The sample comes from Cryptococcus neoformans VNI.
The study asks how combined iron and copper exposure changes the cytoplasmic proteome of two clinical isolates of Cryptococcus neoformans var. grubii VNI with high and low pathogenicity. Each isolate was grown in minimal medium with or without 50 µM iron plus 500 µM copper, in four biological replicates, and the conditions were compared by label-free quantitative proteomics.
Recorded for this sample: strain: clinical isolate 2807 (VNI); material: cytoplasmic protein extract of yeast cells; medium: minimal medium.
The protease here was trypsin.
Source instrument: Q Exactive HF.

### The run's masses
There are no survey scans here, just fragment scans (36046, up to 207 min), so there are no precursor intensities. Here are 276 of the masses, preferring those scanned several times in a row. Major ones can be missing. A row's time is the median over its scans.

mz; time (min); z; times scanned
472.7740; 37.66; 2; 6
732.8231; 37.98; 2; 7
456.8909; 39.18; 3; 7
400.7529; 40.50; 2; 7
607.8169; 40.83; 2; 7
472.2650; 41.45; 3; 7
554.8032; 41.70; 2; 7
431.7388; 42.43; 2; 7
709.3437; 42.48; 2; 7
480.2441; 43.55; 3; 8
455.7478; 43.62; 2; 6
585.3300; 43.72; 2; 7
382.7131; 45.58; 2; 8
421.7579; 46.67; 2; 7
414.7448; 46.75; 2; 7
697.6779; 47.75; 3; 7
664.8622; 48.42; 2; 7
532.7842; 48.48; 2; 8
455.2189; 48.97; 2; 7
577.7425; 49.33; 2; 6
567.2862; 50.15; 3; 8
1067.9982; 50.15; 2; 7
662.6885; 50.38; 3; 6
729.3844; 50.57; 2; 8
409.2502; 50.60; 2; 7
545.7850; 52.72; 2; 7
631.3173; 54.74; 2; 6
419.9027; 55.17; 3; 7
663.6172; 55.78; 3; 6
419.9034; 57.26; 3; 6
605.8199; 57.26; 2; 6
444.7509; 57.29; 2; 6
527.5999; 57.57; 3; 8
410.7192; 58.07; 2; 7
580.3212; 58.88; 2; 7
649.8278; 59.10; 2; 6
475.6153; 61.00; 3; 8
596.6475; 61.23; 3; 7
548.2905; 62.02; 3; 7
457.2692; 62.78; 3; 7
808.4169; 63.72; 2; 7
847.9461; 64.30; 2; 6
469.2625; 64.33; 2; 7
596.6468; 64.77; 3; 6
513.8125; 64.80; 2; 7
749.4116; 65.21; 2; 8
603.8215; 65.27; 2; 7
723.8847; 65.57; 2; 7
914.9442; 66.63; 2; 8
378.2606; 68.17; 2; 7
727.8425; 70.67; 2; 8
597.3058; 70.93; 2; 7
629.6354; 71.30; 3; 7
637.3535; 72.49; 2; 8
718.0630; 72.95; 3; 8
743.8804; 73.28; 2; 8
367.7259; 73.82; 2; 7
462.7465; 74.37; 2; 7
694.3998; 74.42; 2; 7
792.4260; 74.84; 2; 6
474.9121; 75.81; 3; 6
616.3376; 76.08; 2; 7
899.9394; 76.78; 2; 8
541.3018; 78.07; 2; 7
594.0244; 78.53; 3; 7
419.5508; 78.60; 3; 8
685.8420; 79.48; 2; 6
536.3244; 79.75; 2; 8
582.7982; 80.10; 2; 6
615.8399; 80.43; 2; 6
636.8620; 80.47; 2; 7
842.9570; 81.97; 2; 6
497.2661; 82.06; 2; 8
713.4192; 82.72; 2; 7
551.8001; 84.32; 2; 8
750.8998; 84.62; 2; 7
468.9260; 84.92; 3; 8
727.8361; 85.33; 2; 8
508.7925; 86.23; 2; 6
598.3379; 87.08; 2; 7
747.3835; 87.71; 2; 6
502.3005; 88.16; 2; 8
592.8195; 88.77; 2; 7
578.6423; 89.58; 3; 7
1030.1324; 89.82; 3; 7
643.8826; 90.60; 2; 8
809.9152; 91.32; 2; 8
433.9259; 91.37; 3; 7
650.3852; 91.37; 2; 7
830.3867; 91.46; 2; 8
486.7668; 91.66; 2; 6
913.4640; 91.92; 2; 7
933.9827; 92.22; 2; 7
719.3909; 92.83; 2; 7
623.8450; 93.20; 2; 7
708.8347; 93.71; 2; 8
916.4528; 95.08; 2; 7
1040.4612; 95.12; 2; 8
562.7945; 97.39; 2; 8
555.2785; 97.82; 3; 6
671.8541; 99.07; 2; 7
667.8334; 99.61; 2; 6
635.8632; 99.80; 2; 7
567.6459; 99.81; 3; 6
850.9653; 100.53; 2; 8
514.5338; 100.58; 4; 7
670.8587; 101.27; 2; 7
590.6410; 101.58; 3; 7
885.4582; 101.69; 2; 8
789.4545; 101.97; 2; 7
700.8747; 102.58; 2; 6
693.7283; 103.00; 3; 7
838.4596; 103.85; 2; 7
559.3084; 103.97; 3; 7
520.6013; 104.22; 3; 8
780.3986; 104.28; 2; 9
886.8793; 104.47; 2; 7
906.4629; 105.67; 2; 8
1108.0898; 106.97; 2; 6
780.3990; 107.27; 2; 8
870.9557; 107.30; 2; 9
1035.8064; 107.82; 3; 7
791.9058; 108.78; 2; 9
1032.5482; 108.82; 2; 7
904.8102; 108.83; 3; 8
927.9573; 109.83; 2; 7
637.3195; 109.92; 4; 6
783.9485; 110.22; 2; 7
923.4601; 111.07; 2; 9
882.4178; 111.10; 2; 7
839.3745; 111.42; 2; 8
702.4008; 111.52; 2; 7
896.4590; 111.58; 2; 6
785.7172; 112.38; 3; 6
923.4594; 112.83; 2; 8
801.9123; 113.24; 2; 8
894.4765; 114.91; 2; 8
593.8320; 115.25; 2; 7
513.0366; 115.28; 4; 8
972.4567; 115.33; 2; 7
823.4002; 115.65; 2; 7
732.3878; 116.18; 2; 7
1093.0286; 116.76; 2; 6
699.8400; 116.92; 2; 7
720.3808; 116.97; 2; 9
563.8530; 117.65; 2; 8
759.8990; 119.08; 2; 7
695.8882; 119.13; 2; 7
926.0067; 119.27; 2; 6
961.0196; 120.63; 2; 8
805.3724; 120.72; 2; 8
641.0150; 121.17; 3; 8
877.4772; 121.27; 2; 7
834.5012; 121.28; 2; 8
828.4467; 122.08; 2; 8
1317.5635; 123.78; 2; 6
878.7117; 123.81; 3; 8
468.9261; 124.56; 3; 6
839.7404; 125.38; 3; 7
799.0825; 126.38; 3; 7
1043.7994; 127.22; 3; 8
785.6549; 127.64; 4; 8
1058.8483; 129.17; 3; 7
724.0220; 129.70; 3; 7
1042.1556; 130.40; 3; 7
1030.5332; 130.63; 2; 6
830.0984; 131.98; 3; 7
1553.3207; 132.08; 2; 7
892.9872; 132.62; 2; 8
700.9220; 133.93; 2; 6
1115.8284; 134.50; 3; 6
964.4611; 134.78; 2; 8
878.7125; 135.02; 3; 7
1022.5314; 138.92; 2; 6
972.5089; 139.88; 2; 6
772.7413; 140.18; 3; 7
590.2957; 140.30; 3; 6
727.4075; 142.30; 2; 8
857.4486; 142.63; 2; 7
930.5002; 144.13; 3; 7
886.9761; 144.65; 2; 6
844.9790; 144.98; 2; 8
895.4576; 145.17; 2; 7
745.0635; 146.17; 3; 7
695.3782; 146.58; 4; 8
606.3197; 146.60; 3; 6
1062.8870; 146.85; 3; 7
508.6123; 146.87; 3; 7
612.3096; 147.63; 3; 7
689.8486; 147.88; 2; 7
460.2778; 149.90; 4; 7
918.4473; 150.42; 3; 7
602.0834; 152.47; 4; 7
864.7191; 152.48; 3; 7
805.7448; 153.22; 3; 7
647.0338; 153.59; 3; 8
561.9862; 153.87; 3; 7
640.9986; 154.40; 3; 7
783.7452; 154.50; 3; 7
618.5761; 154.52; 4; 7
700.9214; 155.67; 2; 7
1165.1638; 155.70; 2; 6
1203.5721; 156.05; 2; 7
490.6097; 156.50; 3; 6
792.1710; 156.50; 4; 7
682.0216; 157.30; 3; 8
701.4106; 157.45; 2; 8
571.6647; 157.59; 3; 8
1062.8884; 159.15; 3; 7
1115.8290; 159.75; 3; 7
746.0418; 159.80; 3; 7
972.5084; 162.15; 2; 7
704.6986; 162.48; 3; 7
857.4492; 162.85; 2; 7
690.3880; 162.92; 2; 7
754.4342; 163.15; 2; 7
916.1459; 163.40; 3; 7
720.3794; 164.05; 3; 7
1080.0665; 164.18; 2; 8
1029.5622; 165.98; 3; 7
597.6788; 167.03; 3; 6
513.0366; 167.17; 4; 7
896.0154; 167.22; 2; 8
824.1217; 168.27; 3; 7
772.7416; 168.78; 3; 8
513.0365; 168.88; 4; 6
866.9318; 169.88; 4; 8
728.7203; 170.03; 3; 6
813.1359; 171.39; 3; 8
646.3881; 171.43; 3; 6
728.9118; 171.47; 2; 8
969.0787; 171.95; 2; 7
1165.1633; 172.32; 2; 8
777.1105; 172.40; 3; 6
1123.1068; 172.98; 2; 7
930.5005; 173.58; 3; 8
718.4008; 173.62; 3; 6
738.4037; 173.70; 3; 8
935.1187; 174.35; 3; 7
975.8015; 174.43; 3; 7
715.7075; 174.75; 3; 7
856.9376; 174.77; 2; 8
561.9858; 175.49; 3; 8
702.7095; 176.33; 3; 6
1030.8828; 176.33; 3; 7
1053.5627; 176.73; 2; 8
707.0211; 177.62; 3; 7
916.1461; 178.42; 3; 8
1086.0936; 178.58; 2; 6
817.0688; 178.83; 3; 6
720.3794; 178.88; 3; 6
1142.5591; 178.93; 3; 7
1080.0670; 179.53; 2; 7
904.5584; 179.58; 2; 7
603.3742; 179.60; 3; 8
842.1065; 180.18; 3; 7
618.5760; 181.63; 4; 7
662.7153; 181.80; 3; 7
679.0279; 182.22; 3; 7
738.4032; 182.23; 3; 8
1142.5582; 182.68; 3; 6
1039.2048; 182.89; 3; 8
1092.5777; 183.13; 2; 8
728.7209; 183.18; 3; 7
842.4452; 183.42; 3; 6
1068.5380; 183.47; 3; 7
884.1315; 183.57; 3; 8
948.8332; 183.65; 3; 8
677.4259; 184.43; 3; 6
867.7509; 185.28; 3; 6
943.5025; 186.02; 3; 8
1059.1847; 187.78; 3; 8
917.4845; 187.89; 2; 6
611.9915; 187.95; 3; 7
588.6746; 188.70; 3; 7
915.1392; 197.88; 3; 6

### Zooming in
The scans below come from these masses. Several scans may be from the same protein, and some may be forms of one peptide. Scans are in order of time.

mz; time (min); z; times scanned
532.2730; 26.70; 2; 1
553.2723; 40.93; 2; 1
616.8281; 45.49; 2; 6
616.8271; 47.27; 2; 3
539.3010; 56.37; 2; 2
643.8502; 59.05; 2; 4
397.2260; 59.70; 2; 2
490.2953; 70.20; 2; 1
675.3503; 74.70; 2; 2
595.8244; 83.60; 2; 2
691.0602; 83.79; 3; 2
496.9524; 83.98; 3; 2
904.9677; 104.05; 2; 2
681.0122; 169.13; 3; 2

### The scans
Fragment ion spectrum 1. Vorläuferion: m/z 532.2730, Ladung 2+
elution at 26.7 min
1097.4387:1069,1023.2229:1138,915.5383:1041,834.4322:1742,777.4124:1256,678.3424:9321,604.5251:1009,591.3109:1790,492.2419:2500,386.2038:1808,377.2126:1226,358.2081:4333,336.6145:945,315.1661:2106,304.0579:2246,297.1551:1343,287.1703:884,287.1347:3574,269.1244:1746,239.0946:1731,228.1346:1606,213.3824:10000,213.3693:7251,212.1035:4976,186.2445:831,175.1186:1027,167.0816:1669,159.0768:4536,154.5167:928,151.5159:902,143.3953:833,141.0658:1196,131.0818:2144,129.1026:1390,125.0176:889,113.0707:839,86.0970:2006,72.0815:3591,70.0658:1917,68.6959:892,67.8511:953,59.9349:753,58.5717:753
Best hit: ASAGVSVDTTR (99%)
Source protein: Voltage-dependent anion channel protein 2 (CNAG_02974, J9VHP1)
Peak identities: y1 +R (175.1186) | y3 +TT (377.2126) | y4 +D (492.2419) | y5 +V (591.3109) | y6 +S (678.3424) | y7 +V (777.4124) | y8 +G (834.4322) | b2 +AS (159.0768) | b4 +AG (287.1347) | b5 +V (386.2038) | b2-H2O (141.0658) | b3-H2O (212.1035) | b4-H2O (269.1244) | a2 (131.0818) | a5 (358.2081) | int. AGV (228.1346) | int. SAGV (315.1661) | imm(V) (72.0815)

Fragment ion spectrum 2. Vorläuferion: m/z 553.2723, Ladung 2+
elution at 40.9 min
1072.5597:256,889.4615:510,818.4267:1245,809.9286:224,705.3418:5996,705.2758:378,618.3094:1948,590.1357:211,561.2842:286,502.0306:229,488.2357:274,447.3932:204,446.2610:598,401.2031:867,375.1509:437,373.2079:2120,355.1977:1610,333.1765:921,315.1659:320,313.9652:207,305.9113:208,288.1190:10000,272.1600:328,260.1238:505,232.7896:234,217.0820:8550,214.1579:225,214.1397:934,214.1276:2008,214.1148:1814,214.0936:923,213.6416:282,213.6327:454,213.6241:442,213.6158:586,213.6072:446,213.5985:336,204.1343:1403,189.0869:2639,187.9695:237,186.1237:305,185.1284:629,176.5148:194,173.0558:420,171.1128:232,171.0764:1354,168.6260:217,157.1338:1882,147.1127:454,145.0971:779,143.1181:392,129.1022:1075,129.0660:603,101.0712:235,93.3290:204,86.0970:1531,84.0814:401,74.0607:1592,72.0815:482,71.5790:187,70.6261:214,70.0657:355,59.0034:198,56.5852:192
Best hit: TDAISGDIEGK (99%)
Source protein: Voltage-dependent anion channel protein 2 (CNAG_02974, J9VHP1)
Peak identities: y1 +K (147.1127) | y2 +G (204.1343) | y3 +E (333.1765) | y4 +I (446.2610) | y5 +D (561.2842) | y6 +G (618.3094) | y7 +S (705.3418) | y8 +I (818.4267) | y9 +A (889.4615) | b2 +TD (217.0820) | b3 +A (288.1190) | b4 +I (401.2031) | b5 +S (488.2357) | y1-H2O (129.1022) | y2-H2O (186.1237) | y3-H2O (315.1659) | a1 (74.0607) | a2 (189.0869) | a3 (260.1238) | a4 (373.2079) | int. AI-CO (157.1338) | int. GD (173.0558) | int. AI (185.1284) | int. AIS (272.1600) | imm(K-NH3) (84.0814) | imm(L/I) (86.0970)

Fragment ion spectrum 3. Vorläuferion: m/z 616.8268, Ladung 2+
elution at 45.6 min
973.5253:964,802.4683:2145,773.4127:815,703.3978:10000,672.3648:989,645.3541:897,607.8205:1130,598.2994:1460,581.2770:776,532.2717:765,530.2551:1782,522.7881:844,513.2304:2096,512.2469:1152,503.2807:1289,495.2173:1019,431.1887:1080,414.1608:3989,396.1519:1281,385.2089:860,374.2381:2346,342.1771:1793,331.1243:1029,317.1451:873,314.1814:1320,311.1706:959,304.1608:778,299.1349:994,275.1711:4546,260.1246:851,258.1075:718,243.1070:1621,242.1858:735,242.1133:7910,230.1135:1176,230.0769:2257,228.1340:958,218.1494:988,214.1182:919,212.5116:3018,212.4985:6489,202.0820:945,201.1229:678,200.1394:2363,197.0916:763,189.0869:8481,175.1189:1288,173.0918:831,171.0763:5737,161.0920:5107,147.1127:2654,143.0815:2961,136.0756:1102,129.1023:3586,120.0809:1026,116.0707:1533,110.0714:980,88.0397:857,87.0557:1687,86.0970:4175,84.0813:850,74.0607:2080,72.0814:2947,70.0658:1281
Best hit: STAGNVSLEVGAK (99%)
Source protein: Voltage-dependent anion channel protein 2 (CNAG_02974, J9VHP1)
Peak identities: y1 +K (147.1127) | y2 +A (218.1494) | y3 +G (275.1711) | y4 +V (374.2381) | y5 +E (503.2807) | y7 +SL (703.3978) | y8 +V (802.4683) | y10 +GN (973.5253) | y11(2+) +A (522.7881) | b2 +ST (189.0869) | b3 +A (260.1246) | b4 +G (317.1451) | b5 +N (431.1887) | b6 +V (530.2551) | y1-H2O (129.1023) | y2-H2O (200.1394) | y2-NH3 (201.1229) | b2-H2O (171.0763) | b3-H2O (242.1133) | b4-H2O (299.1349) | b5-NH3 (414.1608) | b6-H2O (512.2469) | b6-NH3 (513.2304) | a2 (161.0920) | precursor-H2O(2+) (607.8205) | int. TA (173.0918) | int. NV (214.1182) | int. VGA (228.1340) | int. TAG (230.1135) | int. AGN (243.1070) | int. AGNV (342.1771) | imm(V) (72.0814) | imm(T) (74.0607) | imm(K-NH3) (84.0813) | imm(L/I) (86.0970) | imm(N) (87.0557)

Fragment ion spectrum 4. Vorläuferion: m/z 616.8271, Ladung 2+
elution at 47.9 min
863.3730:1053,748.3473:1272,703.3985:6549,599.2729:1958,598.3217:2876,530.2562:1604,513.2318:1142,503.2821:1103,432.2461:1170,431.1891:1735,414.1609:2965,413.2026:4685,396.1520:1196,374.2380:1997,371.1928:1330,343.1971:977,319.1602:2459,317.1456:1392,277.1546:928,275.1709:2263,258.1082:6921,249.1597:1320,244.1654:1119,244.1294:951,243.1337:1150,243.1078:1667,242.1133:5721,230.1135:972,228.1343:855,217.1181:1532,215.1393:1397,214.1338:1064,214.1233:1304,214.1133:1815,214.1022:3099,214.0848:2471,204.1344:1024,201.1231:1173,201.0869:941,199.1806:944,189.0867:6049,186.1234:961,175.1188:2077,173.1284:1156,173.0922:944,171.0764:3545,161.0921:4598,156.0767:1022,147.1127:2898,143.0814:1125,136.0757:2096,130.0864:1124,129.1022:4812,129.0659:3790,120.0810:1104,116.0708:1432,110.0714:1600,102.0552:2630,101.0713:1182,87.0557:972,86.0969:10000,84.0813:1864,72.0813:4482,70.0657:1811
The same precursor as scan 3, but 2 min later. Recurring here: scan 3's b4, b5, b6, y1, y3, y4, y5 and y7.
Best hit: STAGNVSLEVGAK (99%)
Source protein: Voltage-dependent anion channel protein 2 (CNAG_02974, J9VHP1)
Peak identities: y1 +K (147.1127) | y3 +GA (275.1709) | y4 +V (374.2380) | y5 +E (503.2821) | y7 +SL (703.3985) | b2 +ST (189.0867) | b4 +AG (317.1456) | b5 +N (431.1891) | b6 +V (530.2562) | y1-H2O (129.1022) | y1-NH3 (130.0864) | y2-NH3 (201.1231) | y7-H2O(2+) (343.1971) | b2-H2O (171.0764) | b3-H2O (242.1133) | b5-NH3 (414.1609) | b6-NH3 (513.2318) | b7-H2O (599.2729) | a2 (161.0921) | int. AG-CO (101.0713) | int. AG (129.0659) | int. TA (173.0922) | int. LE-CO (215.1393) | int. VGA (228.1343) | int. TAG (230.1135) | int. AGN (243.1078) | int. LE (243.1337) | imm(V) (72.0813) | imm(K-NH3) (84.0813) | imm(L/I) (86.0969) | imm(N) (87.0557) | imm(E) (102.0552)

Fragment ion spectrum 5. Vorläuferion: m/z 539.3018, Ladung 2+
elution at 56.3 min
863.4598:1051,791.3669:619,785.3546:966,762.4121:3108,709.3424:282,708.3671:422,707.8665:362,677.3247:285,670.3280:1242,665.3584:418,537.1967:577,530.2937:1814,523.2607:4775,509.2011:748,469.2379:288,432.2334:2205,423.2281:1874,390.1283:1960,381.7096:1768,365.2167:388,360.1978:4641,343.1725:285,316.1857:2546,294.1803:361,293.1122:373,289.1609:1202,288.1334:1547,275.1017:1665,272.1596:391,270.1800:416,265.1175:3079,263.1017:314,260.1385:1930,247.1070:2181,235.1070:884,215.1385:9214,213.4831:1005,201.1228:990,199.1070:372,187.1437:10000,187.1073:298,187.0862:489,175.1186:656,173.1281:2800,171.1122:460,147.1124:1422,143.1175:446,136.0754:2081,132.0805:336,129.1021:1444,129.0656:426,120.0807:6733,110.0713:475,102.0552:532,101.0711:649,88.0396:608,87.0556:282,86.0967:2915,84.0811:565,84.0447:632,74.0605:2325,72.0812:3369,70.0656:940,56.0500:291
Best hit: TLTPSNVAFK (99%)
Source protein: Voltage-dependent anion channel protein 2 (CNAG_02974, J9VHP1)
Peak identities: y1 +K (147.1124) | y2 +F (294.1803) | y3 +A (365.2167) | y6 +SNV (665.3584) | y7 +P (762.4121) | y7(2+) (381.7096) | y8 +T (863.4598) | y8(2+) (432.2334) | b2 +TL (215.1385) | b3 +T (316.1857) | y1-H2O (129.1021) | y8-H2O(2+) (423.2281) | a1 (74.0605) | a2 (187.1437) | precursor-H2O(2+) (530.2937) | int. VA-CO (143.1175) | int. VA (171.1122) | int. TP (199.1070) | int. PSNVA (469.2379) | imm(P) (70.0656) | imm(V) (72.0812) | imm(K-NH3) (84.0811) | imm(L/I) (86.0967) | imm(N) (87.0556) | imm(F) (120.0807)
Further peaks fit a co-eluting peptide: EYDFYANR, charge 2, m/z 539.24; its peaks: y1 (175.1186) | y2 (289.1609) | b2 (293.1122) | y3 (360.1978) | y4 (523.2607) | y5 (670.3280) | y6 (785.3546)

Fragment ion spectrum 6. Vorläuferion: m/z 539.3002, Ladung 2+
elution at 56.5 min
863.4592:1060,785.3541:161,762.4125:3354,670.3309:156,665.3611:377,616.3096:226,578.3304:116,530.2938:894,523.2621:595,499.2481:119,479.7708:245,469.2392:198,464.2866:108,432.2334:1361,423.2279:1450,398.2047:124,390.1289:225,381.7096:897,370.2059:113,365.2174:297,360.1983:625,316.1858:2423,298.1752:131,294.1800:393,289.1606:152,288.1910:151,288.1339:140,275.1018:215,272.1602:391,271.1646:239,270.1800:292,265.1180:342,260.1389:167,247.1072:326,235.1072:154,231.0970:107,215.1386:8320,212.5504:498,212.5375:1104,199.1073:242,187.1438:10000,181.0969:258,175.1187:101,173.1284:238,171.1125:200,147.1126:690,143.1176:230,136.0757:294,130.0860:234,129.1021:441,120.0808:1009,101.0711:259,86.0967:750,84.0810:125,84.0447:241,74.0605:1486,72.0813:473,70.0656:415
Same precursor as scan 5 and at about the same time. The peaks in common include scan 5's y1, y2, y3, y6, y7, y7(2+), y8 and y8(2+).
Best hit: TLTPSNVAFK (99%)
Source protein: Voltage-dependent anion channel protein 2 (CNAG_02974, J9VHP1)
Peak identities: y1 +K (147.1126) | y2 +F (294.1800) | y3 +A (365.2174) | y4 +V (464.2866) | y5 +N (578.3304) | y6 +S (665.3611) | y7 +P (762.4125) | y7(2+) (381.7096) | y8 +T (863.4592) | y8(2+) (432.2334) | b2 +TL (215.1386) | b3 +T (316.1858) | y1-H2O (129.1021) | y1-NH3 (130.0860) | y8-H2O(2+) (423.2279) | y9-H2O(2+) (479.7708) | b3-H2O (298.1752) | a1 (74.0605) | a2 (187.1438) | a3 (288.1910) | precursor-H2O(2+) (530.2938) | int. VA-CO (143.1176) | int. VA (171.1125) | int. TP-H2O (181.0969) | int. TP (199.1073) | int. PSNV (398.2047) | int. PSNVA (469.2392) | int. PSNVAF (616.3096) | imm(P) (70.0656) | imm(V) (72.0813) | imm(K-NH3) (84.0810) | imm(L/I) (86.0967) | imm(F) (120.0808)

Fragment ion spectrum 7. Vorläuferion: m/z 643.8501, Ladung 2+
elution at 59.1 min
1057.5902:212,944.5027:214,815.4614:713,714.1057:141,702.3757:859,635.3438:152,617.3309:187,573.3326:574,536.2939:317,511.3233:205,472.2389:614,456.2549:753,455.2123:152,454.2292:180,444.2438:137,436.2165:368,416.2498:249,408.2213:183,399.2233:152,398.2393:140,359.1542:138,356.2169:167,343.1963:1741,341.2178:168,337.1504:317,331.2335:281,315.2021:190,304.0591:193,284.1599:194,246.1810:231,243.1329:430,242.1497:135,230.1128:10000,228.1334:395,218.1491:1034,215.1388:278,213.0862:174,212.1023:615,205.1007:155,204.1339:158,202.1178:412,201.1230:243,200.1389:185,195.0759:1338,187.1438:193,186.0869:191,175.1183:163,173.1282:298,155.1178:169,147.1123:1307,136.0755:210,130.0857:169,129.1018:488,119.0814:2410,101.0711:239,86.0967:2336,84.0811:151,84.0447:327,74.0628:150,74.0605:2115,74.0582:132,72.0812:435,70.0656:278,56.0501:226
Best hit: TQLELENQIAK (99%)
Source protein: Voltage-dependent anion channel protein 2 (CNAG_02974, J9VHP1)
Peak identities: y1 +K (147.1123) | y2 +A (218.1491) | y3 +I (331.2335) | y5 +NQ (573.3326) | y6 +E (702.3757) | y7 +L (815.4614) | y8 +E (944.5027) | y9 +L (1057.5902) | b2 +TQ (230.1128) | b3 +L (343.1963) | b4 +E (472.2389) | y1-H2O (129.1018) | y1-NH3 (130.0857) | y2-H2O (200.1389) | y2-NH3 (201.1230) | b2-H2O (212.1023) | b2-NH3 (213.0862) | b4-H2O (454.2292) | b4-NH3 (455.2123) | a1 (74.0605) | a2 (202.1178) | a3 (315.2021) | a4 (444.2438) | int. LE-CO (215.1388) | int. QL (242.1497) | int. LE (243.1329) | int. LEL (356.2169) | imm(E-H2O) (84.0447) | imm(K-NH3) (84.0811) | imm(L/I) (86.0967) | imm(Q) (101.0711)

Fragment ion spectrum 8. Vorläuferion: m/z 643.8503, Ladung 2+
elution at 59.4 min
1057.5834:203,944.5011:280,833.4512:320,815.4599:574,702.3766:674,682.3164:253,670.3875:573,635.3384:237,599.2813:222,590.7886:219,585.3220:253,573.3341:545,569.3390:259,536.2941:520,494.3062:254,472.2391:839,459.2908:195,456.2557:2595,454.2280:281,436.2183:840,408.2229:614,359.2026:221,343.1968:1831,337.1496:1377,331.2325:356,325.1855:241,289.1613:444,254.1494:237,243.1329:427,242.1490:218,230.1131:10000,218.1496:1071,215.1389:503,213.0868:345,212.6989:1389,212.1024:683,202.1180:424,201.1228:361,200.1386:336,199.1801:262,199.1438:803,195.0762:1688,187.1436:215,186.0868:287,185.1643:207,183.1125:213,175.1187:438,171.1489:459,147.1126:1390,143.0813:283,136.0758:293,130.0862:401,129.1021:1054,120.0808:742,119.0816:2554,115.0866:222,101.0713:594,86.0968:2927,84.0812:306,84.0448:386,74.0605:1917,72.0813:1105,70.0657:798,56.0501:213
The same precursor as scan 7 and at about the same time. Recurring here: that scan's y1, y2, y3, y5, y6, y7, y8 and y9.
Best hit: TQLELENQIAK (99%)
Source protein: Voltage-dependent anion channel protein 2 (CNAG_02974, J9VHP1)
Peak identities: y1 +K (147.1126) | y2 +A (218.1496) | y3 +I (331.2325) | y4 +Q (459.2908) | y5 +N (573.3341) | y6 +E (702.3766) | y7 +L (815.4599) | y8 +E (944.5011) | y9 +L (1057.5834) | b2 +TQ (230.1131) | b3 +L (343.1968) | b4 +E (472.2391) | b5 +L (585.3220) | y1-H2O (129.1021) | y1-NH3 (130.0862) | y2-H2O (200.1386) | y2-NH3 (201.1228) | b2-H2O (212.1024) | b2-NH3 (213.0868) | b3-H2O (325.1855) | b4-H2O (454.2280) | a1 (74.0605) | a2 (202.1180) | precursor-NH3(2+) (635.3384) | int. LE-CO (215.1389) | int. QL (242.1490) | int. LE (243.1329) | imm(E-H2O) (84.0448) | imm(K-NH3) (84.0812) | imm(L/I) (86.0968) | imm(Q) (101.0713)

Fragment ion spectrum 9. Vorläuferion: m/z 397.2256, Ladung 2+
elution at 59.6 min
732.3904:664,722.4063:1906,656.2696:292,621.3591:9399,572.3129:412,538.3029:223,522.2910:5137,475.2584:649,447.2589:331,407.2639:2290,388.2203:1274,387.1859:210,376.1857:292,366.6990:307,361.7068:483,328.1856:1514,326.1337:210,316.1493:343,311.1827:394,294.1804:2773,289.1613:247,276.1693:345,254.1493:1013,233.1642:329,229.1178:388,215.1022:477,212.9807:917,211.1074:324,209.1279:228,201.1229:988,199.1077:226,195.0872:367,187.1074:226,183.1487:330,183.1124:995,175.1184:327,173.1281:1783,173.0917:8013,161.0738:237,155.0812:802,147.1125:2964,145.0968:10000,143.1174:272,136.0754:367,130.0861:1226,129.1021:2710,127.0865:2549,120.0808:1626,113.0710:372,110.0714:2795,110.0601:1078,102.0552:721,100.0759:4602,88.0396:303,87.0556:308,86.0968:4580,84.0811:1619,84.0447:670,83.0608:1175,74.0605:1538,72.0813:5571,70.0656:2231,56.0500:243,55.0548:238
Best hit: ATVDLFK (99%)
Source protein: Voltage-dependent anion channel protein 2 (CNAG_02974, J9VHP1)
Peak identities: y1 +K (147.1125) | y2 +F (294.1804) | y3 +L (407.2639) | y4 +D (522.2910) | y5 +V (621.3591) | y5(2+) (311.1827) | y6 +T (722.4063) | y6(2+) (361.7068) | b2 +AT (173.0917) | b4 +VD (387.1859) | y1-H2O (129.1021) | y1-NH3 (130.0861) | y2-H2O (276.1693) | b2-H2O (155.0812) | b3-H2O (254.1493) | a2 (145.0968) | precursor-H2O(2+) (388.2203) | int. TV-CO (173.1281) | int. TV-H2O (183.1124) | int. VD-CO (187.1074) | int. TV (201.1229) | int. VD (215.1022) | int. DL (229.1178) | int. TVD (316.1493) | int. VDL (328.1856) | int. DLF (376.1857) | imm(V) (72.0813) | imm(T) (74.0605) | imm(K-NH3) (84.0811) | imm(L/I) (86.0968) | imm(D) (88.0396) | imm(F) (120.0808)

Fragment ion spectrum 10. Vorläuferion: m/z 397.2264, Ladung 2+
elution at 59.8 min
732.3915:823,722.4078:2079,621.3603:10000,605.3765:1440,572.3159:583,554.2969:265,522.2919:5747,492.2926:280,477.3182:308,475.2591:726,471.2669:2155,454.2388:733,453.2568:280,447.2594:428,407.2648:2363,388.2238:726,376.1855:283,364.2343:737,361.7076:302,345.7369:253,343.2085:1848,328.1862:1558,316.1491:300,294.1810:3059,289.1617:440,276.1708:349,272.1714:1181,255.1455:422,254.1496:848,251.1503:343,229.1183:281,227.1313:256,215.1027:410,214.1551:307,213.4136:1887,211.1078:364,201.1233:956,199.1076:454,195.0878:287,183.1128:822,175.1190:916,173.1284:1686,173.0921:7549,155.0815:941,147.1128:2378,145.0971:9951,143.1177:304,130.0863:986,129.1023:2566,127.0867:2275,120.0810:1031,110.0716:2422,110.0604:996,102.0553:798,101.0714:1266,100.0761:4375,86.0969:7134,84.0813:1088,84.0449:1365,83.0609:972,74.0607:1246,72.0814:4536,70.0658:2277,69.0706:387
Same precursor as scan 9 and at about the same time. Recurring here: that scan's b2, y1, y2, y3, y4, y5, y6 and y6(2+).
Best hit: ATVDLFK (99%)
Source protein: Voltage-dependent anion channel protein 2 (CNAG_02974, J9VHP1)
Peak identities: y1 +K (147.1128) | y2 +F (294.1810) | y3 +L (407.2648) | y4 +D (522.2919) | y5 +V (621.3603) | y6 +T (722.4078) | y6(2+) (361.7076) | b2 +AT (173.0921) | y1-H2O (129.1023) | y1-NH3 (130.0863) | y2-H2O (276.1708) | b2-H2O (155.0815) | b3-H2O (254.1496) | a2 (145.0971) | precursor-H2O(2+) (388.2238) | int. TV-CO (173.1284) | int. TV-H2O (183.1128) | int. TV (201.1233) | int. VD (215.1027) | int. DL (229.1183) | int. TVD (316.1491) | int. VDL (328.1862) | int. DLF (376.1855) | imm(V) (72.0814) | imm(T) (74.0607) | imm(K-NH3) (84.0813) | imm(L/I) (86.0969) | imm(F) (120.0810)

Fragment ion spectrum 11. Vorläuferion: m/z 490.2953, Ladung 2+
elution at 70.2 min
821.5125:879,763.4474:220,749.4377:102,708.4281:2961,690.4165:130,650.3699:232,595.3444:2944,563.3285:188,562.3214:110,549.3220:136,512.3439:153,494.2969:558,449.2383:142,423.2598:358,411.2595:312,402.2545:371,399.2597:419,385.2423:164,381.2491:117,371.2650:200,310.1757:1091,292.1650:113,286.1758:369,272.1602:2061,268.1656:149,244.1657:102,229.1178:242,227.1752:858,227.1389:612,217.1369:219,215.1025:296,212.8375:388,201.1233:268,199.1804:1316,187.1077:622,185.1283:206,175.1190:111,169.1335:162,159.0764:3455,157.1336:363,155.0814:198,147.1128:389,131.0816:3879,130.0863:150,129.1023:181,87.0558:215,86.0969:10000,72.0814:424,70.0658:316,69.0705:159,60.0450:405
Best hit: SAILTAIYK (99%)
Source protein: Voltage-dependent anion channel protein 2 (CNAG_02974, J9VHP1)
Peak identities: y1 +K (147.1128) | y2 +Y (310.1757) | y3 +I (423.2598) | y4 +A (494.2969) | y5 +T (595.3444) | y6 +L (708.4281) | y7 +I (821.5125) | y7(2+) (411.2595) | b2 +SA (159.0764) | b3 +I (272.1602) | b4 +L (385.2423) | y1-H2O (129.1023) | y1-NH3 (130.0863) | y2-H2O (292.1650) | y6-H2O (690.4165) | y7-H2O(2+) (402.2545) | a1 (60.0450) | a2 (131.0816) | a3 (244.1657) | int. AI-CO (157.1336) | int. AI (185.1283) | int. IL-CO (199.1804) | int. IL (227.1752) | int. LTA-H2O (268.1656) | int. LTA (286.1758) | int. AILT (399.2597) | int. TAIY (449.2383) | imm(L/I) (86.0969)

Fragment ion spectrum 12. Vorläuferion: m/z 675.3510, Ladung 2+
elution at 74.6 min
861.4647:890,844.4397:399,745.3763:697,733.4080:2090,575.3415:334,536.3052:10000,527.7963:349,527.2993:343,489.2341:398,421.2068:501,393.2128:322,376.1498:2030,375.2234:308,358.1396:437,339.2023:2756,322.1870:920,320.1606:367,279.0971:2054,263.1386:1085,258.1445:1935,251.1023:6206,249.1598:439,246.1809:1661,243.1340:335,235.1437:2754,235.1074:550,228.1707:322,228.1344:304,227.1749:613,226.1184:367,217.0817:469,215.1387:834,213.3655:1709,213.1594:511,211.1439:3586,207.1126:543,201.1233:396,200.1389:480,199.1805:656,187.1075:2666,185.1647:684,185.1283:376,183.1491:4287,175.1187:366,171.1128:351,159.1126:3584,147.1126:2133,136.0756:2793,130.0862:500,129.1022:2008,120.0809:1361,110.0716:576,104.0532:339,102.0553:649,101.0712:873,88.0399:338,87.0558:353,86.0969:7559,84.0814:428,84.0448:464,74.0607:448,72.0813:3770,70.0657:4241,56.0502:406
Best hit: DYPIQGTSLEVK (99%)
Source protein: Voltage-dependent anion channel protein 2 (CNAG_02974, J9VHP1)
Peak identities: y1 +K (147.1126) | y2 +V (246.1809) | y3 +E (375.2234) | y5 +SL (575.3415) | y7 +GT (733.4080) | y8 +Q (861.4647) | y10(2+) +PI (536.3052) | b2 +DY (279.0971) | b3 +P (376.1498) | b4 +I (489.2341) | y1-H2O (129.1022) | y1-NH3 (130.0862) | y2-H2O (228.1707) | y8-NH3 (844.4397) | y10-H2O(2+) (527.2993) | y10-NH3(2+) (527.7963) | b3-H2O (358.1396) | a1 (88.0399) | a2 (251.1023) | int. PI-CO (183.1491) | int. SL (201.1233) | int. PI (211.1439) | int. LE-CO (215.1387) | int. LE (243.1340) | int. PIQ (339.2023) | imm(P) (70.0657) | imm(V) (72.0813) | imm(T) (74.0607) | imm(E-H2O) (84.0448) | imm(K-NH3) (84.0814) | imm(L/I) (86.0969) | imm(Q) (101.0712) | imm(E) (102.0553) | imm(Y) (136.0756)

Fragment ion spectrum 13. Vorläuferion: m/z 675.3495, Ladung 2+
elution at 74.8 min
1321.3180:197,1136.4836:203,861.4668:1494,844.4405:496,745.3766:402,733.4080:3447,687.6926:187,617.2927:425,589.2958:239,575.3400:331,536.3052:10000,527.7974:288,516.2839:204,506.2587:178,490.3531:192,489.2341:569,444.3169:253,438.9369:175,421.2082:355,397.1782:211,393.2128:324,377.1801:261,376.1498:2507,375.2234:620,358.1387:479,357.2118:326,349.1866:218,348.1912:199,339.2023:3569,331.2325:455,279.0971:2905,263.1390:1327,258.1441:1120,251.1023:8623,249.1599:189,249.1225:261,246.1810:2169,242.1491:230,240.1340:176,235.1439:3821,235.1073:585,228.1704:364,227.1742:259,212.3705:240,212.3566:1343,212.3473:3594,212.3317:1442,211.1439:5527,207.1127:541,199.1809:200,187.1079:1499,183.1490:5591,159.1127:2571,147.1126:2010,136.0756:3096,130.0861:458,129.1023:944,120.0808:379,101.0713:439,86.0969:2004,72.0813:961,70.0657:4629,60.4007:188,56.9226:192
Same precursor as scan 12 and at about the same time. Recurring here: scan 12's b4, y1, y2, y3, y5, y7, y8 and y10(2+).
Best hit: DYPIQGTSLEVK (99%)
Source protein: Voltage-dependent anion channel protein 2 (CNAG_02974, J9VHP1)
Peak identities: y1 +K (147.1126) | y2 +V (246.1810) | y3 +E (375.2234) | y5 +SL (575.3400) | y7 +GT (733.4080) | y8 +Q (861.4668) | y10(2+) +PI (536.3052) | b2 +DY (279.0971) | b3 +P (376.1498) | b4 +I (489.2341) | b5 +Q (617.2927) | y1-H2O (129.1023) | y1-NH3 (130.0861) | y2-H2O (228.1704) | y3-H2O (357.2118) | y8-NH3 (844.4405) | y10-NH3(2+) (527.7974) | b3-H2O (358.1387) | a2 (251.1023) | a5 (589.2958) | int. PI-CO (183.1490) | int. PI (211.1439) | int. IQ (242.1491) | int. PIQ (339.2023) | imm(P) (70.0657) | imm(V) (72.0813) | imm(L/I) (86.0969) | imm(Q) (101.0713) | imm(Y) (136.0756)

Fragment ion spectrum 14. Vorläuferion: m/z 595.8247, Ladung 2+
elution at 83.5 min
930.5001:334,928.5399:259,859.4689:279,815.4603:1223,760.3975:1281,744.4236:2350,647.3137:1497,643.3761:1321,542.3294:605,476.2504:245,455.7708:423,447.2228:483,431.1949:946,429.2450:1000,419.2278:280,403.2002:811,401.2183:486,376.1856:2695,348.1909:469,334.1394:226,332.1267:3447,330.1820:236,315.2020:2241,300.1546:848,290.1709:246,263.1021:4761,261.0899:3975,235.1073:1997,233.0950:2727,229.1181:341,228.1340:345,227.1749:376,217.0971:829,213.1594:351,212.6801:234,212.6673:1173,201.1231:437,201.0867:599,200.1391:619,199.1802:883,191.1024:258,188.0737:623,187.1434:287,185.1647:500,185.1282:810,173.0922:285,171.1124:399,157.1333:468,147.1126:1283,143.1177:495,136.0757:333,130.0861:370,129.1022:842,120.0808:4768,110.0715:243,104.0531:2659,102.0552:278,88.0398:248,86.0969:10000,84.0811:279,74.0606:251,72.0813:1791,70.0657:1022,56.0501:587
Best hit: FDLATTLNPAK (99%)
Source protein: Voltage-dependent anion channel protein 2 (CNAG_02974, J9VHP1)
Peak identities: y1 +K (147.1126) | y3 +PA (315.2020) | y4 +N (429.2450) | y5 +L (542.3294) | y6 +T (643.3761) | y7 +T (744.4236) | y8 +A (815.4603) | y9 +L (928.5399) | b2 +FD (263.1021) | b3 +L (376.1856) | b4 +A (447.2228) | y1-H2O (129.1022) | y1-NH3 (130.0861) | y2-H2O (200.1391) | y2-NH3 (201.1231) | y9-H2O(2+) (455.7708) | a2 (235.1073) | a3 (348.1909) | a4 (419.2278) | int. LA-CO (157.1333) | int. AT (173.0922) | int. LA (185.1282) | int. LN (228.1340) | int. DL (229.1181) | int. DLA (300.1546) | imm(P) (70.0657) | imm(T) (74.0606) | imm(K-NH3) (84.0811) | imm(L/I) (86.0969) | imm(D) (88.0398) | imm(F) (120.0808)

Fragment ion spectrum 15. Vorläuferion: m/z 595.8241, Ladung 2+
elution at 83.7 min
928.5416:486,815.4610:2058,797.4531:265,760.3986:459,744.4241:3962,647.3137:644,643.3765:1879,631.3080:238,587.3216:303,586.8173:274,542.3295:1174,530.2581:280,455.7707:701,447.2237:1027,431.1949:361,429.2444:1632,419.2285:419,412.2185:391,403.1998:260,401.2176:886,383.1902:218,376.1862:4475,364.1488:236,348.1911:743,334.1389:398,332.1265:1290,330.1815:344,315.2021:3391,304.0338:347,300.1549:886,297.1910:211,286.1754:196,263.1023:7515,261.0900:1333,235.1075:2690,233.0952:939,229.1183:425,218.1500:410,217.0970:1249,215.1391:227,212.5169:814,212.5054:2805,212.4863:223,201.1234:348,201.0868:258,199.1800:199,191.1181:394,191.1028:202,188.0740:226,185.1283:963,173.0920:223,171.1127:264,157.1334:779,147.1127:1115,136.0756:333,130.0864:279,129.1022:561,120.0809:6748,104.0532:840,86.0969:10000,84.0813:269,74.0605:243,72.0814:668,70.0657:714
The same precursor as scan 14 and at about the same time. Shared peaks include scan 14's y1, y3, y4, y5, y6, y7, y8 and y9.
Best hit: FDLATTLNPAK (99%)
Source protein: Voltage-dependent anion channel protein 2 (CNAG_02974, J9VHP1)
Peak identities: y1 +K (147.1127) | y2 +A (218.1500) | y3 +P (315.2021) | y4 +N (429.2444) | y5 +L (542.3295) | y6 +T (643.3765) | y7 +T (744.4241) | y8 +A (815.4610) | y9 +L (928.5416) | b2 +FD (263.1023) | b3 +L (376.1862) | b4 +A (447.2237) | y1-H2O (129.1022) | y1-NH3 (130.0864) | y2-NH3 (201.1234) | y3-H2O (297.1910) | y4-NH3 (412.2185) | y8-H2O (797.4531) | y9-H2O(2+) (455.7707) | b5-H2O (530.2581) | b6-H2O (631.3080) | a2 (235.1075) | a3 (348.1911) | a4 (419.2285) | precursor-H2O(2+) (586.8173) | int. LA-CO (157.1334) | int. AT (173.0920) | int. LA (185.1283) | int. TL (215.1391) | int. DL (229.1183) | int. LAT (286.1754) | int. DLA (300.1549) | imm(P) (70.0657) | imm(T) (74.0605) | imm(K-NH3) (84.0813) | imm(L/I) (86.0969) | imm(F) (120.0809) | precursor-H2O(2+) M+1 (587.3216)

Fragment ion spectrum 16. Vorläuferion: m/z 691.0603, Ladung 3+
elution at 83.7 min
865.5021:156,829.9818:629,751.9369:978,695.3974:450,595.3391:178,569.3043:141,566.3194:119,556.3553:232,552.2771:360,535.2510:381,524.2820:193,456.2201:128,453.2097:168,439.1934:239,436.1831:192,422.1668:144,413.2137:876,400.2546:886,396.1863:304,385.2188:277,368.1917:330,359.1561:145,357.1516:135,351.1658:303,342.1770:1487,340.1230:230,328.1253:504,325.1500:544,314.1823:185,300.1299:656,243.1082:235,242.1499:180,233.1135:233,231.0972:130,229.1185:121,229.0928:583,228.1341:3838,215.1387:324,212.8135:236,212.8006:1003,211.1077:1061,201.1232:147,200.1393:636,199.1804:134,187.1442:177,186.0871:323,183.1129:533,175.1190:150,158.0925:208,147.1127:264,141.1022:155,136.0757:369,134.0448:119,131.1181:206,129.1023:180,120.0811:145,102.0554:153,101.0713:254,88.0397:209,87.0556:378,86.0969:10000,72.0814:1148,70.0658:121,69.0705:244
Best hit: INNAGVLSLGYTQALRPGVK (90%)
Source protein: Voltage-dependent anion channel protein 2 (CNAG_02974, J9VHP1)
Peak identities: y1 +K (147.1127) | y4 +PGV (400.2546) | y5 +R (556.3553) | y11(2+) (595.3391) | y13(2+) +SL (695.3974) | y14(2+) +L (751.9369) | y16(2+) +GV (829.9818) | y17(2+) +A (865.5021) | b2 +IN (228.1341) | b3 +N (342.1770) | b4 +A (413.2137) | b6 +GV (569.3043) | y1-H2O (129.1023) | b2-NH3 (211.1077) | b3-NH3 (325.1500) | b4-NH3 (396.1863) | b5-NH3 (453.2097) | b6-NH3 (552.2771) | a2 (200.1393) | a3 (314.1823) | a4 (385.2188) | int. NA-CO (158.0925) | int. LS-H2O (183.1129) | int. NA (186.0871) | int. LS (201.1232) | int. NN (229.0928) | int. NAG (243.1082) | int. NNA (300.1299) | int. NNAG (357.1516) | imm(P) (70.0658) | imm(V) (72.0814) | imm(L/I) (86.0969) | imm(N) (87.0556) | imm(Q) (101.0713) | imm(Y) (136.0757)

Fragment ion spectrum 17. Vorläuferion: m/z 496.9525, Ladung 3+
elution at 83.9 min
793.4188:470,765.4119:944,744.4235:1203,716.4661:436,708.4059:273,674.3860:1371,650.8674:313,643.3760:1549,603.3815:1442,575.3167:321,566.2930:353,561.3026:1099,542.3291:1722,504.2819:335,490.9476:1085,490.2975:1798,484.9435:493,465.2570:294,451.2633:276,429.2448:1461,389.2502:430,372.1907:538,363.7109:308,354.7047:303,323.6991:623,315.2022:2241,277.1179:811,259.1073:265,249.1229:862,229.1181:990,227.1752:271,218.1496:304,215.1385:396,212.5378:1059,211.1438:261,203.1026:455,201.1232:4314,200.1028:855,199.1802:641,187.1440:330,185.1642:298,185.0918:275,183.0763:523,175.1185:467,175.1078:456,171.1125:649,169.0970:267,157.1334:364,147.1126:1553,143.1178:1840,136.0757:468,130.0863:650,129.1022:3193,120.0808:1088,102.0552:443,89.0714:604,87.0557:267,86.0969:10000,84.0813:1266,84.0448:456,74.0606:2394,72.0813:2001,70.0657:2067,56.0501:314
Against scan 14, this peptide measures about 298.20 Da heavier. The peaks in common include that scan's y1, y3, y4, y5, y6 and y7. Moved by the same mass: scan 14's b2 to 561.3026 (b5 here), b3 to 674.3860 (b6 here).
Best hit: GLKFDLATTLNPAK (99%)
Source protein: Voltage-dependent anion channel protein 2 (CNAG_02974, J9VHP1)
Peak identities: y1 +K (147.1126) | y1(2+) (74.0606) | y2 +A (218.1496) | y3 +P (315.2022) | y4 +N (429.2448) | y5 +L (542.3291) | y6 +T (643.3760) | y7 +T (744.4235) | b2 +GL (171.1125) | b5 +KFD (561.3026) | b6 +L (674.3860) | y1-H2O (129.1022) | y1-NH3 (130.0863) | y2-NH3 (201.1232) | y7-H2O(2+) (363.7109) | y12-H2O(2+) (650.8674) | b9-H2O(2+) (465.2570) | a2 (143.1178) | precursor-H2O(3+) (490.9476) | int. PA (169.0970) | int. TT-CO (175.1078) | int. TT-H2O (185.0918) | int. TL-CO (187.1440) | int. TT (203.1026) | int. TL (215.1385) | int. DL (229.1181) | int. LKFD (504.2819) | imm(P) (70.0657) | imm(K-NH3) (84.0813) | imm(L/I) (86.0969) | imm(N) (87.0557) | imm(F) (120.0808)

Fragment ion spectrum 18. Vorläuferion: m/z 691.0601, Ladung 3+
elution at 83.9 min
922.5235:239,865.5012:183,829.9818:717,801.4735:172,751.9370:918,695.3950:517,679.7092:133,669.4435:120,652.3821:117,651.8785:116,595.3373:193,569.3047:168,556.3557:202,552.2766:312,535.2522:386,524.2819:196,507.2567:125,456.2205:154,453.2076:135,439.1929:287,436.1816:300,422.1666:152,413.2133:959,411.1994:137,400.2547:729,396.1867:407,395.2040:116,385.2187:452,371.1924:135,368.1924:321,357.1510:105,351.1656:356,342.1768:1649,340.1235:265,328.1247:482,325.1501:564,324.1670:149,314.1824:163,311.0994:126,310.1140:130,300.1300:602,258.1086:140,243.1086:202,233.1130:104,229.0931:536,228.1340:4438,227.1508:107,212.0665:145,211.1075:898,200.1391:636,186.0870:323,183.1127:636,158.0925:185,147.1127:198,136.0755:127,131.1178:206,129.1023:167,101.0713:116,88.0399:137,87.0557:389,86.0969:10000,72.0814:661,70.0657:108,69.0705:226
The same precursor as scan 16 and at about the same time. Recurring here: that scan's y1, y4, y5, y11(2+), y13(2+), y14(2+), y16(2+) and y17(2+).
Best hit: INNAGVLSLGYTQALRPGVK (98%)
Source protein: Voltage-dependent anion channel protein 2 (CNAG_02974, J9VHP1)
Peak identities: y1 +K (147.1127) | y4 +PGV (400.2547) | y5 +R (556.3557) | y6 +L (669.4435) | y11(2+) (595.3373) | y12(2+) +L (651.8785) | y13(2+) +S (695.3950) | y14(2+) +L (751.9370) | y15(2+) +V (801.4735) | y16(2+) +G (829.9818) | y17(2+) +A (865.5012) | y18(2+) +N (922.5235) | b2 +IN (228.1340) | b3 +N (342.1768) | b4 +A (413.2133) | b6 +GV (569.3047) | y1-H2O (129.1023) | b2-NH3 (211.1075) | b3-H2O (324.1670) | b3-NH3 (325.1501) | b4-H2O (395.2040) | b4-NH3 (396.1867) | b5-NH3 (453.2076) | b6-NH3 (552.2766) | a2 (200.1391) | a3 (314.1824) | a4 (385.2187) | int. NA-CO (158.0925) | int. NA (186.0870) | int. NN (229.0931) | int. NAG (243.1086) | int. NNA (300.1300) | int. NNAG (357.1510) | imm(P) (70.0657) | imm(V) (72.0814) | imm(L/I) (86.0969) | imm(N) (87.0557) | imm(Q) (101.0713) | imm(Y) (136.0755) | y12(2+) M+1 (652.3821)

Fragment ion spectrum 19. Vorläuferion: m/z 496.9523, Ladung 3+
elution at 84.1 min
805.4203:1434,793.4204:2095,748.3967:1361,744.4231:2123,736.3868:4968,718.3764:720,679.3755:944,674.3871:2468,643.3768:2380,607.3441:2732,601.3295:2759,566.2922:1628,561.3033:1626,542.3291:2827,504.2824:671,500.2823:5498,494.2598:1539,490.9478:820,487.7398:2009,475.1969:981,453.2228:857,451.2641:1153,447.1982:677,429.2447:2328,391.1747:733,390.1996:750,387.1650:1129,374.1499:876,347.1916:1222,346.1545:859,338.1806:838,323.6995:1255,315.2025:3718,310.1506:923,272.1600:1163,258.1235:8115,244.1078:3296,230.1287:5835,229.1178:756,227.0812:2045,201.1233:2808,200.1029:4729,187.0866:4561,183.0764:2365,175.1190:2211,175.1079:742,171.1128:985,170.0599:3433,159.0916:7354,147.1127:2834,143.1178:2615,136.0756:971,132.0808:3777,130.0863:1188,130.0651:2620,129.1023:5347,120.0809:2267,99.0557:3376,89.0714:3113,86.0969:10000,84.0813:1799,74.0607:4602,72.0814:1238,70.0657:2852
The same precursor as scan 17 and at about the same time. Shared peaks include scan 17's b6, y1, y1(2+), y3, y4, y5, y6 and y7.
Best hit: GLKFDLATTLNPAK (99%)
Source protein: Voltage-dependent anion channel protein 2 (CNAG_02974, J9VHP1)
Peak identities: y1 +K (147.1127) | y1(2+) (74.0607) | y3 +PA (315.2025) | y4 +N (429.2447) | y5 +L (542.3291) | y6 +T (643.3768) | y7 +T (744.4231) | b2 +GL (171.1128) | b5 +KFD (561.3033) | b6 +L (674.3871) | y1-H2O (129.1023) | y1-NH3 (130.0863) | y2-NH3 (201.1233) | a2 (143.1178) | precursor-H2O(3+) (490.9478) | int. LKFD (504.2824) | imm(P) (70.0657) | imm(K-NH3) (84.0813) | imm(L/I) (86.0969) | imm(F) (120.0809)
Further peaks fit a co-eluting peptide: WGFTPLDR, charge 2, m/z 496.25; its peaks: y1 (175.1190) | b2 (244.1078) | b3 (391.1747) | y4 (500.2823) | y5 (601.3295) | y6 (748.3967) | y7 (805.4203)

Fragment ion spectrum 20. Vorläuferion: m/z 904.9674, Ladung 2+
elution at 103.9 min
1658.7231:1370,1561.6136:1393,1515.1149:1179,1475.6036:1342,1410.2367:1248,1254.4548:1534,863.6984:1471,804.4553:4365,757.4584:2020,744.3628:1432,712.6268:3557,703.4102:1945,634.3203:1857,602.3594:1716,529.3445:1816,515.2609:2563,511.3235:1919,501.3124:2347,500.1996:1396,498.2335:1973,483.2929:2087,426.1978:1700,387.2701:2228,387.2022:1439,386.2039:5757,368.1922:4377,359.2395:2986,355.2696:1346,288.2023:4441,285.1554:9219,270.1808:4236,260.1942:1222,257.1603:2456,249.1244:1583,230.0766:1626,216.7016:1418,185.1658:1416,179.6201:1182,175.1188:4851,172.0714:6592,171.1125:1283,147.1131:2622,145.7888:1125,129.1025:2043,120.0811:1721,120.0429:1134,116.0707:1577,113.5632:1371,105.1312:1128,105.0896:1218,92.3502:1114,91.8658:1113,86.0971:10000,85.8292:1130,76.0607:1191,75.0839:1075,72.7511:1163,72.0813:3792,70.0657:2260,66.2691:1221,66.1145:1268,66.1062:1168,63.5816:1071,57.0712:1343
Best hit: NGLTFTQGWTTTNVLR (99%)
Source protein: Voltage-dependent anion channel protein 2 (CNAG_02974, J9VHP1)
Peak identities: y1 +R (175.1188) | y2 +L (288.2023) | y3 +V (387.2701) | y4 +N (501.3124) | y5 +T (602.3594) | y6 +T (703.4102) | y7 +T (804.4553) | b2 +NG (172.0714) | b3 +L (285.1554) | b4 +T (386.2039) | b6 +FT (634.3203) | b4-H2O (368.1922) | b5-H2O (515.2609) | b7-H2O (744.3628) | a3 (257.1603) | int. GL (171.1125) | int. TF (249.1244) | imm(V) (72.0813) | imm(L/I) (86.0971) | imm(F) (120.0811)

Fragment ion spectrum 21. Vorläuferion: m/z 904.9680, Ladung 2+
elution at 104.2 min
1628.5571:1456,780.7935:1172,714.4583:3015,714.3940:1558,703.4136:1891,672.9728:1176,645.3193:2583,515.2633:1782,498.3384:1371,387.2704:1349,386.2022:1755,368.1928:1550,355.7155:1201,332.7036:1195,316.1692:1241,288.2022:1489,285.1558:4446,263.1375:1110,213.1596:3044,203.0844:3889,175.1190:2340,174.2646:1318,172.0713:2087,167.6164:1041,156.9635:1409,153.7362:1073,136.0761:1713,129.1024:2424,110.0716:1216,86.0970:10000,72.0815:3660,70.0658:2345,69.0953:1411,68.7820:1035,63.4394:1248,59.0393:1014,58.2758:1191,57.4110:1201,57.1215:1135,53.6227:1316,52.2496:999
The same precursor as scan 20 and at about the same time. The peaks in common include scan 20's b2, b3, b4, y1, y2, y3 and y6.
Best hit: NGLTFTQGWTTTNVLR (90%)
Source protein: Voltage-dependent anion channel protein 2 (CNAG_02974, J9VHP1)
Peak identities: y1 +R (175.1190) | y2 +L (288.2022) | y3 +V (387.2704) | y6 +TTN (703.4136) | b2 +NG (172.0713) | b3 +L (285.1558) | b4 +T (386.2022) | b4-H2O (368.1928) | b5-H2O (515.2633) | int. VL (213.1596) | imm(V) (72.0815) | imm(L/I) (86.0970)

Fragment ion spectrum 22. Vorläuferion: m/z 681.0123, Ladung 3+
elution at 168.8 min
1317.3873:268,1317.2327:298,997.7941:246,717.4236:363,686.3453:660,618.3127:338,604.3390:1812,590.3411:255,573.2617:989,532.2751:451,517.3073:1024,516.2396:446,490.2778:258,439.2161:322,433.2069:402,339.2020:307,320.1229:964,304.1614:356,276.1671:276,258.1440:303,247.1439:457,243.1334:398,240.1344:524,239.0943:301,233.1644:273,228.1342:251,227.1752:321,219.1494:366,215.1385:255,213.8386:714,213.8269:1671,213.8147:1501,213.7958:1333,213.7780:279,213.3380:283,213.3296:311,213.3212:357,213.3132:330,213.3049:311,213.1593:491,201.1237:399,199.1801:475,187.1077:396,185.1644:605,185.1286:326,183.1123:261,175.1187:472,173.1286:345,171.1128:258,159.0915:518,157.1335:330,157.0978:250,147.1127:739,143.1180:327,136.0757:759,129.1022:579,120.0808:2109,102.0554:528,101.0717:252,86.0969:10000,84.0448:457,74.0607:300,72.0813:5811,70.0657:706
Best hit: DGFLVGAEASYDVLSGAITR (90%)
Source protein: Voltage-dependent anion channel protein 2 (CNAG_02974, J9VHP1)
Peak identities: y1 +R (175.1187) | y2 +T (276.1671) | y5 +GAI (517.3073) | y6 +S (604.3390) | y7 +L (717.4236) | b3 +DGF (320.1229) | b4 +L (433.2069) | b5 +V (532.2751) | y12-NH3(2+) (618.3127) | int. VG-CO (129.1022) | int. VG (157.0978) | int. AI-CO (157.1335) | int. LS-CO (173.1286) | int. LS-H2O (183.1123) | int. AI (185.1286) | int. LV-CO (185.1644) | int. LS (201.1237) | int. LV (213.1593) | int. IT (215.1385) | int. VGA (228.1342) | int. LSG-H2O (240.1344) | int. LSG (258.1440) | imm(V) (72.0813) | imm(T) (74.0607) | imm(E-H2O) (84.0448) | imm(L/I) (86.0969) | imm(E) (102.0554) | imm(F) (120.0808) | imm(Y) (136.0757)

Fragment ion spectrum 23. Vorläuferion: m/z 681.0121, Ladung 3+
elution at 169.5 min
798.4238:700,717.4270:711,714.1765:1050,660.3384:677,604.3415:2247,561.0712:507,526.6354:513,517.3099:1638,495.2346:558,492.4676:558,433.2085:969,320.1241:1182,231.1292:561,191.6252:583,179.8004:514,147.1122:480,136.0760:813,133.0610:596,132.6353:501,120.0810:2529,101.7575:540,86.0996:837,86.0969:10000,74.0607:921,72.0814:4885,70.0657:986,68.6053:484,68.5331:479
Same precursor as scan 22. Recurring here: scan 22's b3, b4, y5, y6 and y7.
Best hit: DGFLVGAEASYDVLSGAITR (90%)
Source protein: Voltage-dependent anion channel protein 2 (CNAG_02974, J9VHP1)
Peak identities: y5 (517.3099) | y6 +S (604.3415) | y7 +L (717.4270) | b3 +DGF (320.1241) | b4 +L (433.2085) | b7 +VGA (660.3384) | imm(V) (72.0814) | imm(T) (74.0607) | imm(L/I) (86.0969) | imm(F) (120.0810) | imm(Y) (136.0760)

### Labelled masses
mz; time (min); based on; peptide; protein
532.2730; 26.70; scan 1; ASAGVSVDTTR; Voltage-dependent anion channel protein 2 (J9VHP1)
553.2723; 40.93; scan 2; TDAISGDIEGK; Voltage-dependent anion channel protein 2 (J9VHP1)
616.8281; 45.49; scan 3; STAGNVSLEVGAK; Voltage-dependent anion channel protein 2 (J9VHP1)
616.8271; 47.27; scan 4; STAGNVSLEVGAK; Voltage-dependent anion channel protein 2 (J9VHP1)
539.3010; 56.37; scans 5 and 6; TLTPSNVAFK; Voltage-dependent anion channel protein 2 (J9VHP1)
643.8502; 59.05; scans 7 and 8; TQLELENQIAK; Voltage-dependent anion channel protein 2 (J9VHP1)
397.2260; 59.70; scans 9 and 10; ATVDLFK; Voltage-dependent anion channel protein 2 (J9VHP1)
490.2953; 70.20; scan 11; SAILTAIYK; Voltage-dependent anion channel protein 2 (J9VHP1)
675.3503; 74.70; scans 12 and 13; DYPIQGTSLEVK; Voltage-dependent anion channel protein 2 (J9VHP1)
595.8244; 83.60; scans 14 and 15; FDLATTLNPAK; Voltage-dependent anion channel protein 2 (J9VHP1)
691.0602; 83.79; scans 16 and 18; INNAGVLSLGYTQALRPGVK; Voltage-dependent anion channel protein 2 (J9VHP1)
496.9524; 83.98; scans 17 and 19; GLKFDLATTLNPAK; Voltage-dependent anion channel protein 2 (J9VHP1)
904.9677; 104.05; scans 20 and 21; NGLTFTQGWTTTNVLR; Voltage-dependent anion channel protein 2 (J9VHP1)
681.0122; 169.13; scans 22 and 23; DGFLVGAEASYDVLSGAITR; Voltage-dependent anion channel protein 2 (J9VHP1)

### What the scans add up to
- Scans 1, 2, 3, 4, 5, 6, 7, 8, 9, 10, 11, 12, 13, 14, 15, 16, 17, 18, 19, 20, 21, 22 and 23: 13 peptides of Voltage-dependent anion channel protein 2 (CNAG_02974, J9VHP1). These scans cover residues 23-44, 53-63, 69-109, 113-121, 129-135, 148-167, 216-228 and 241-271 of its 292 residues.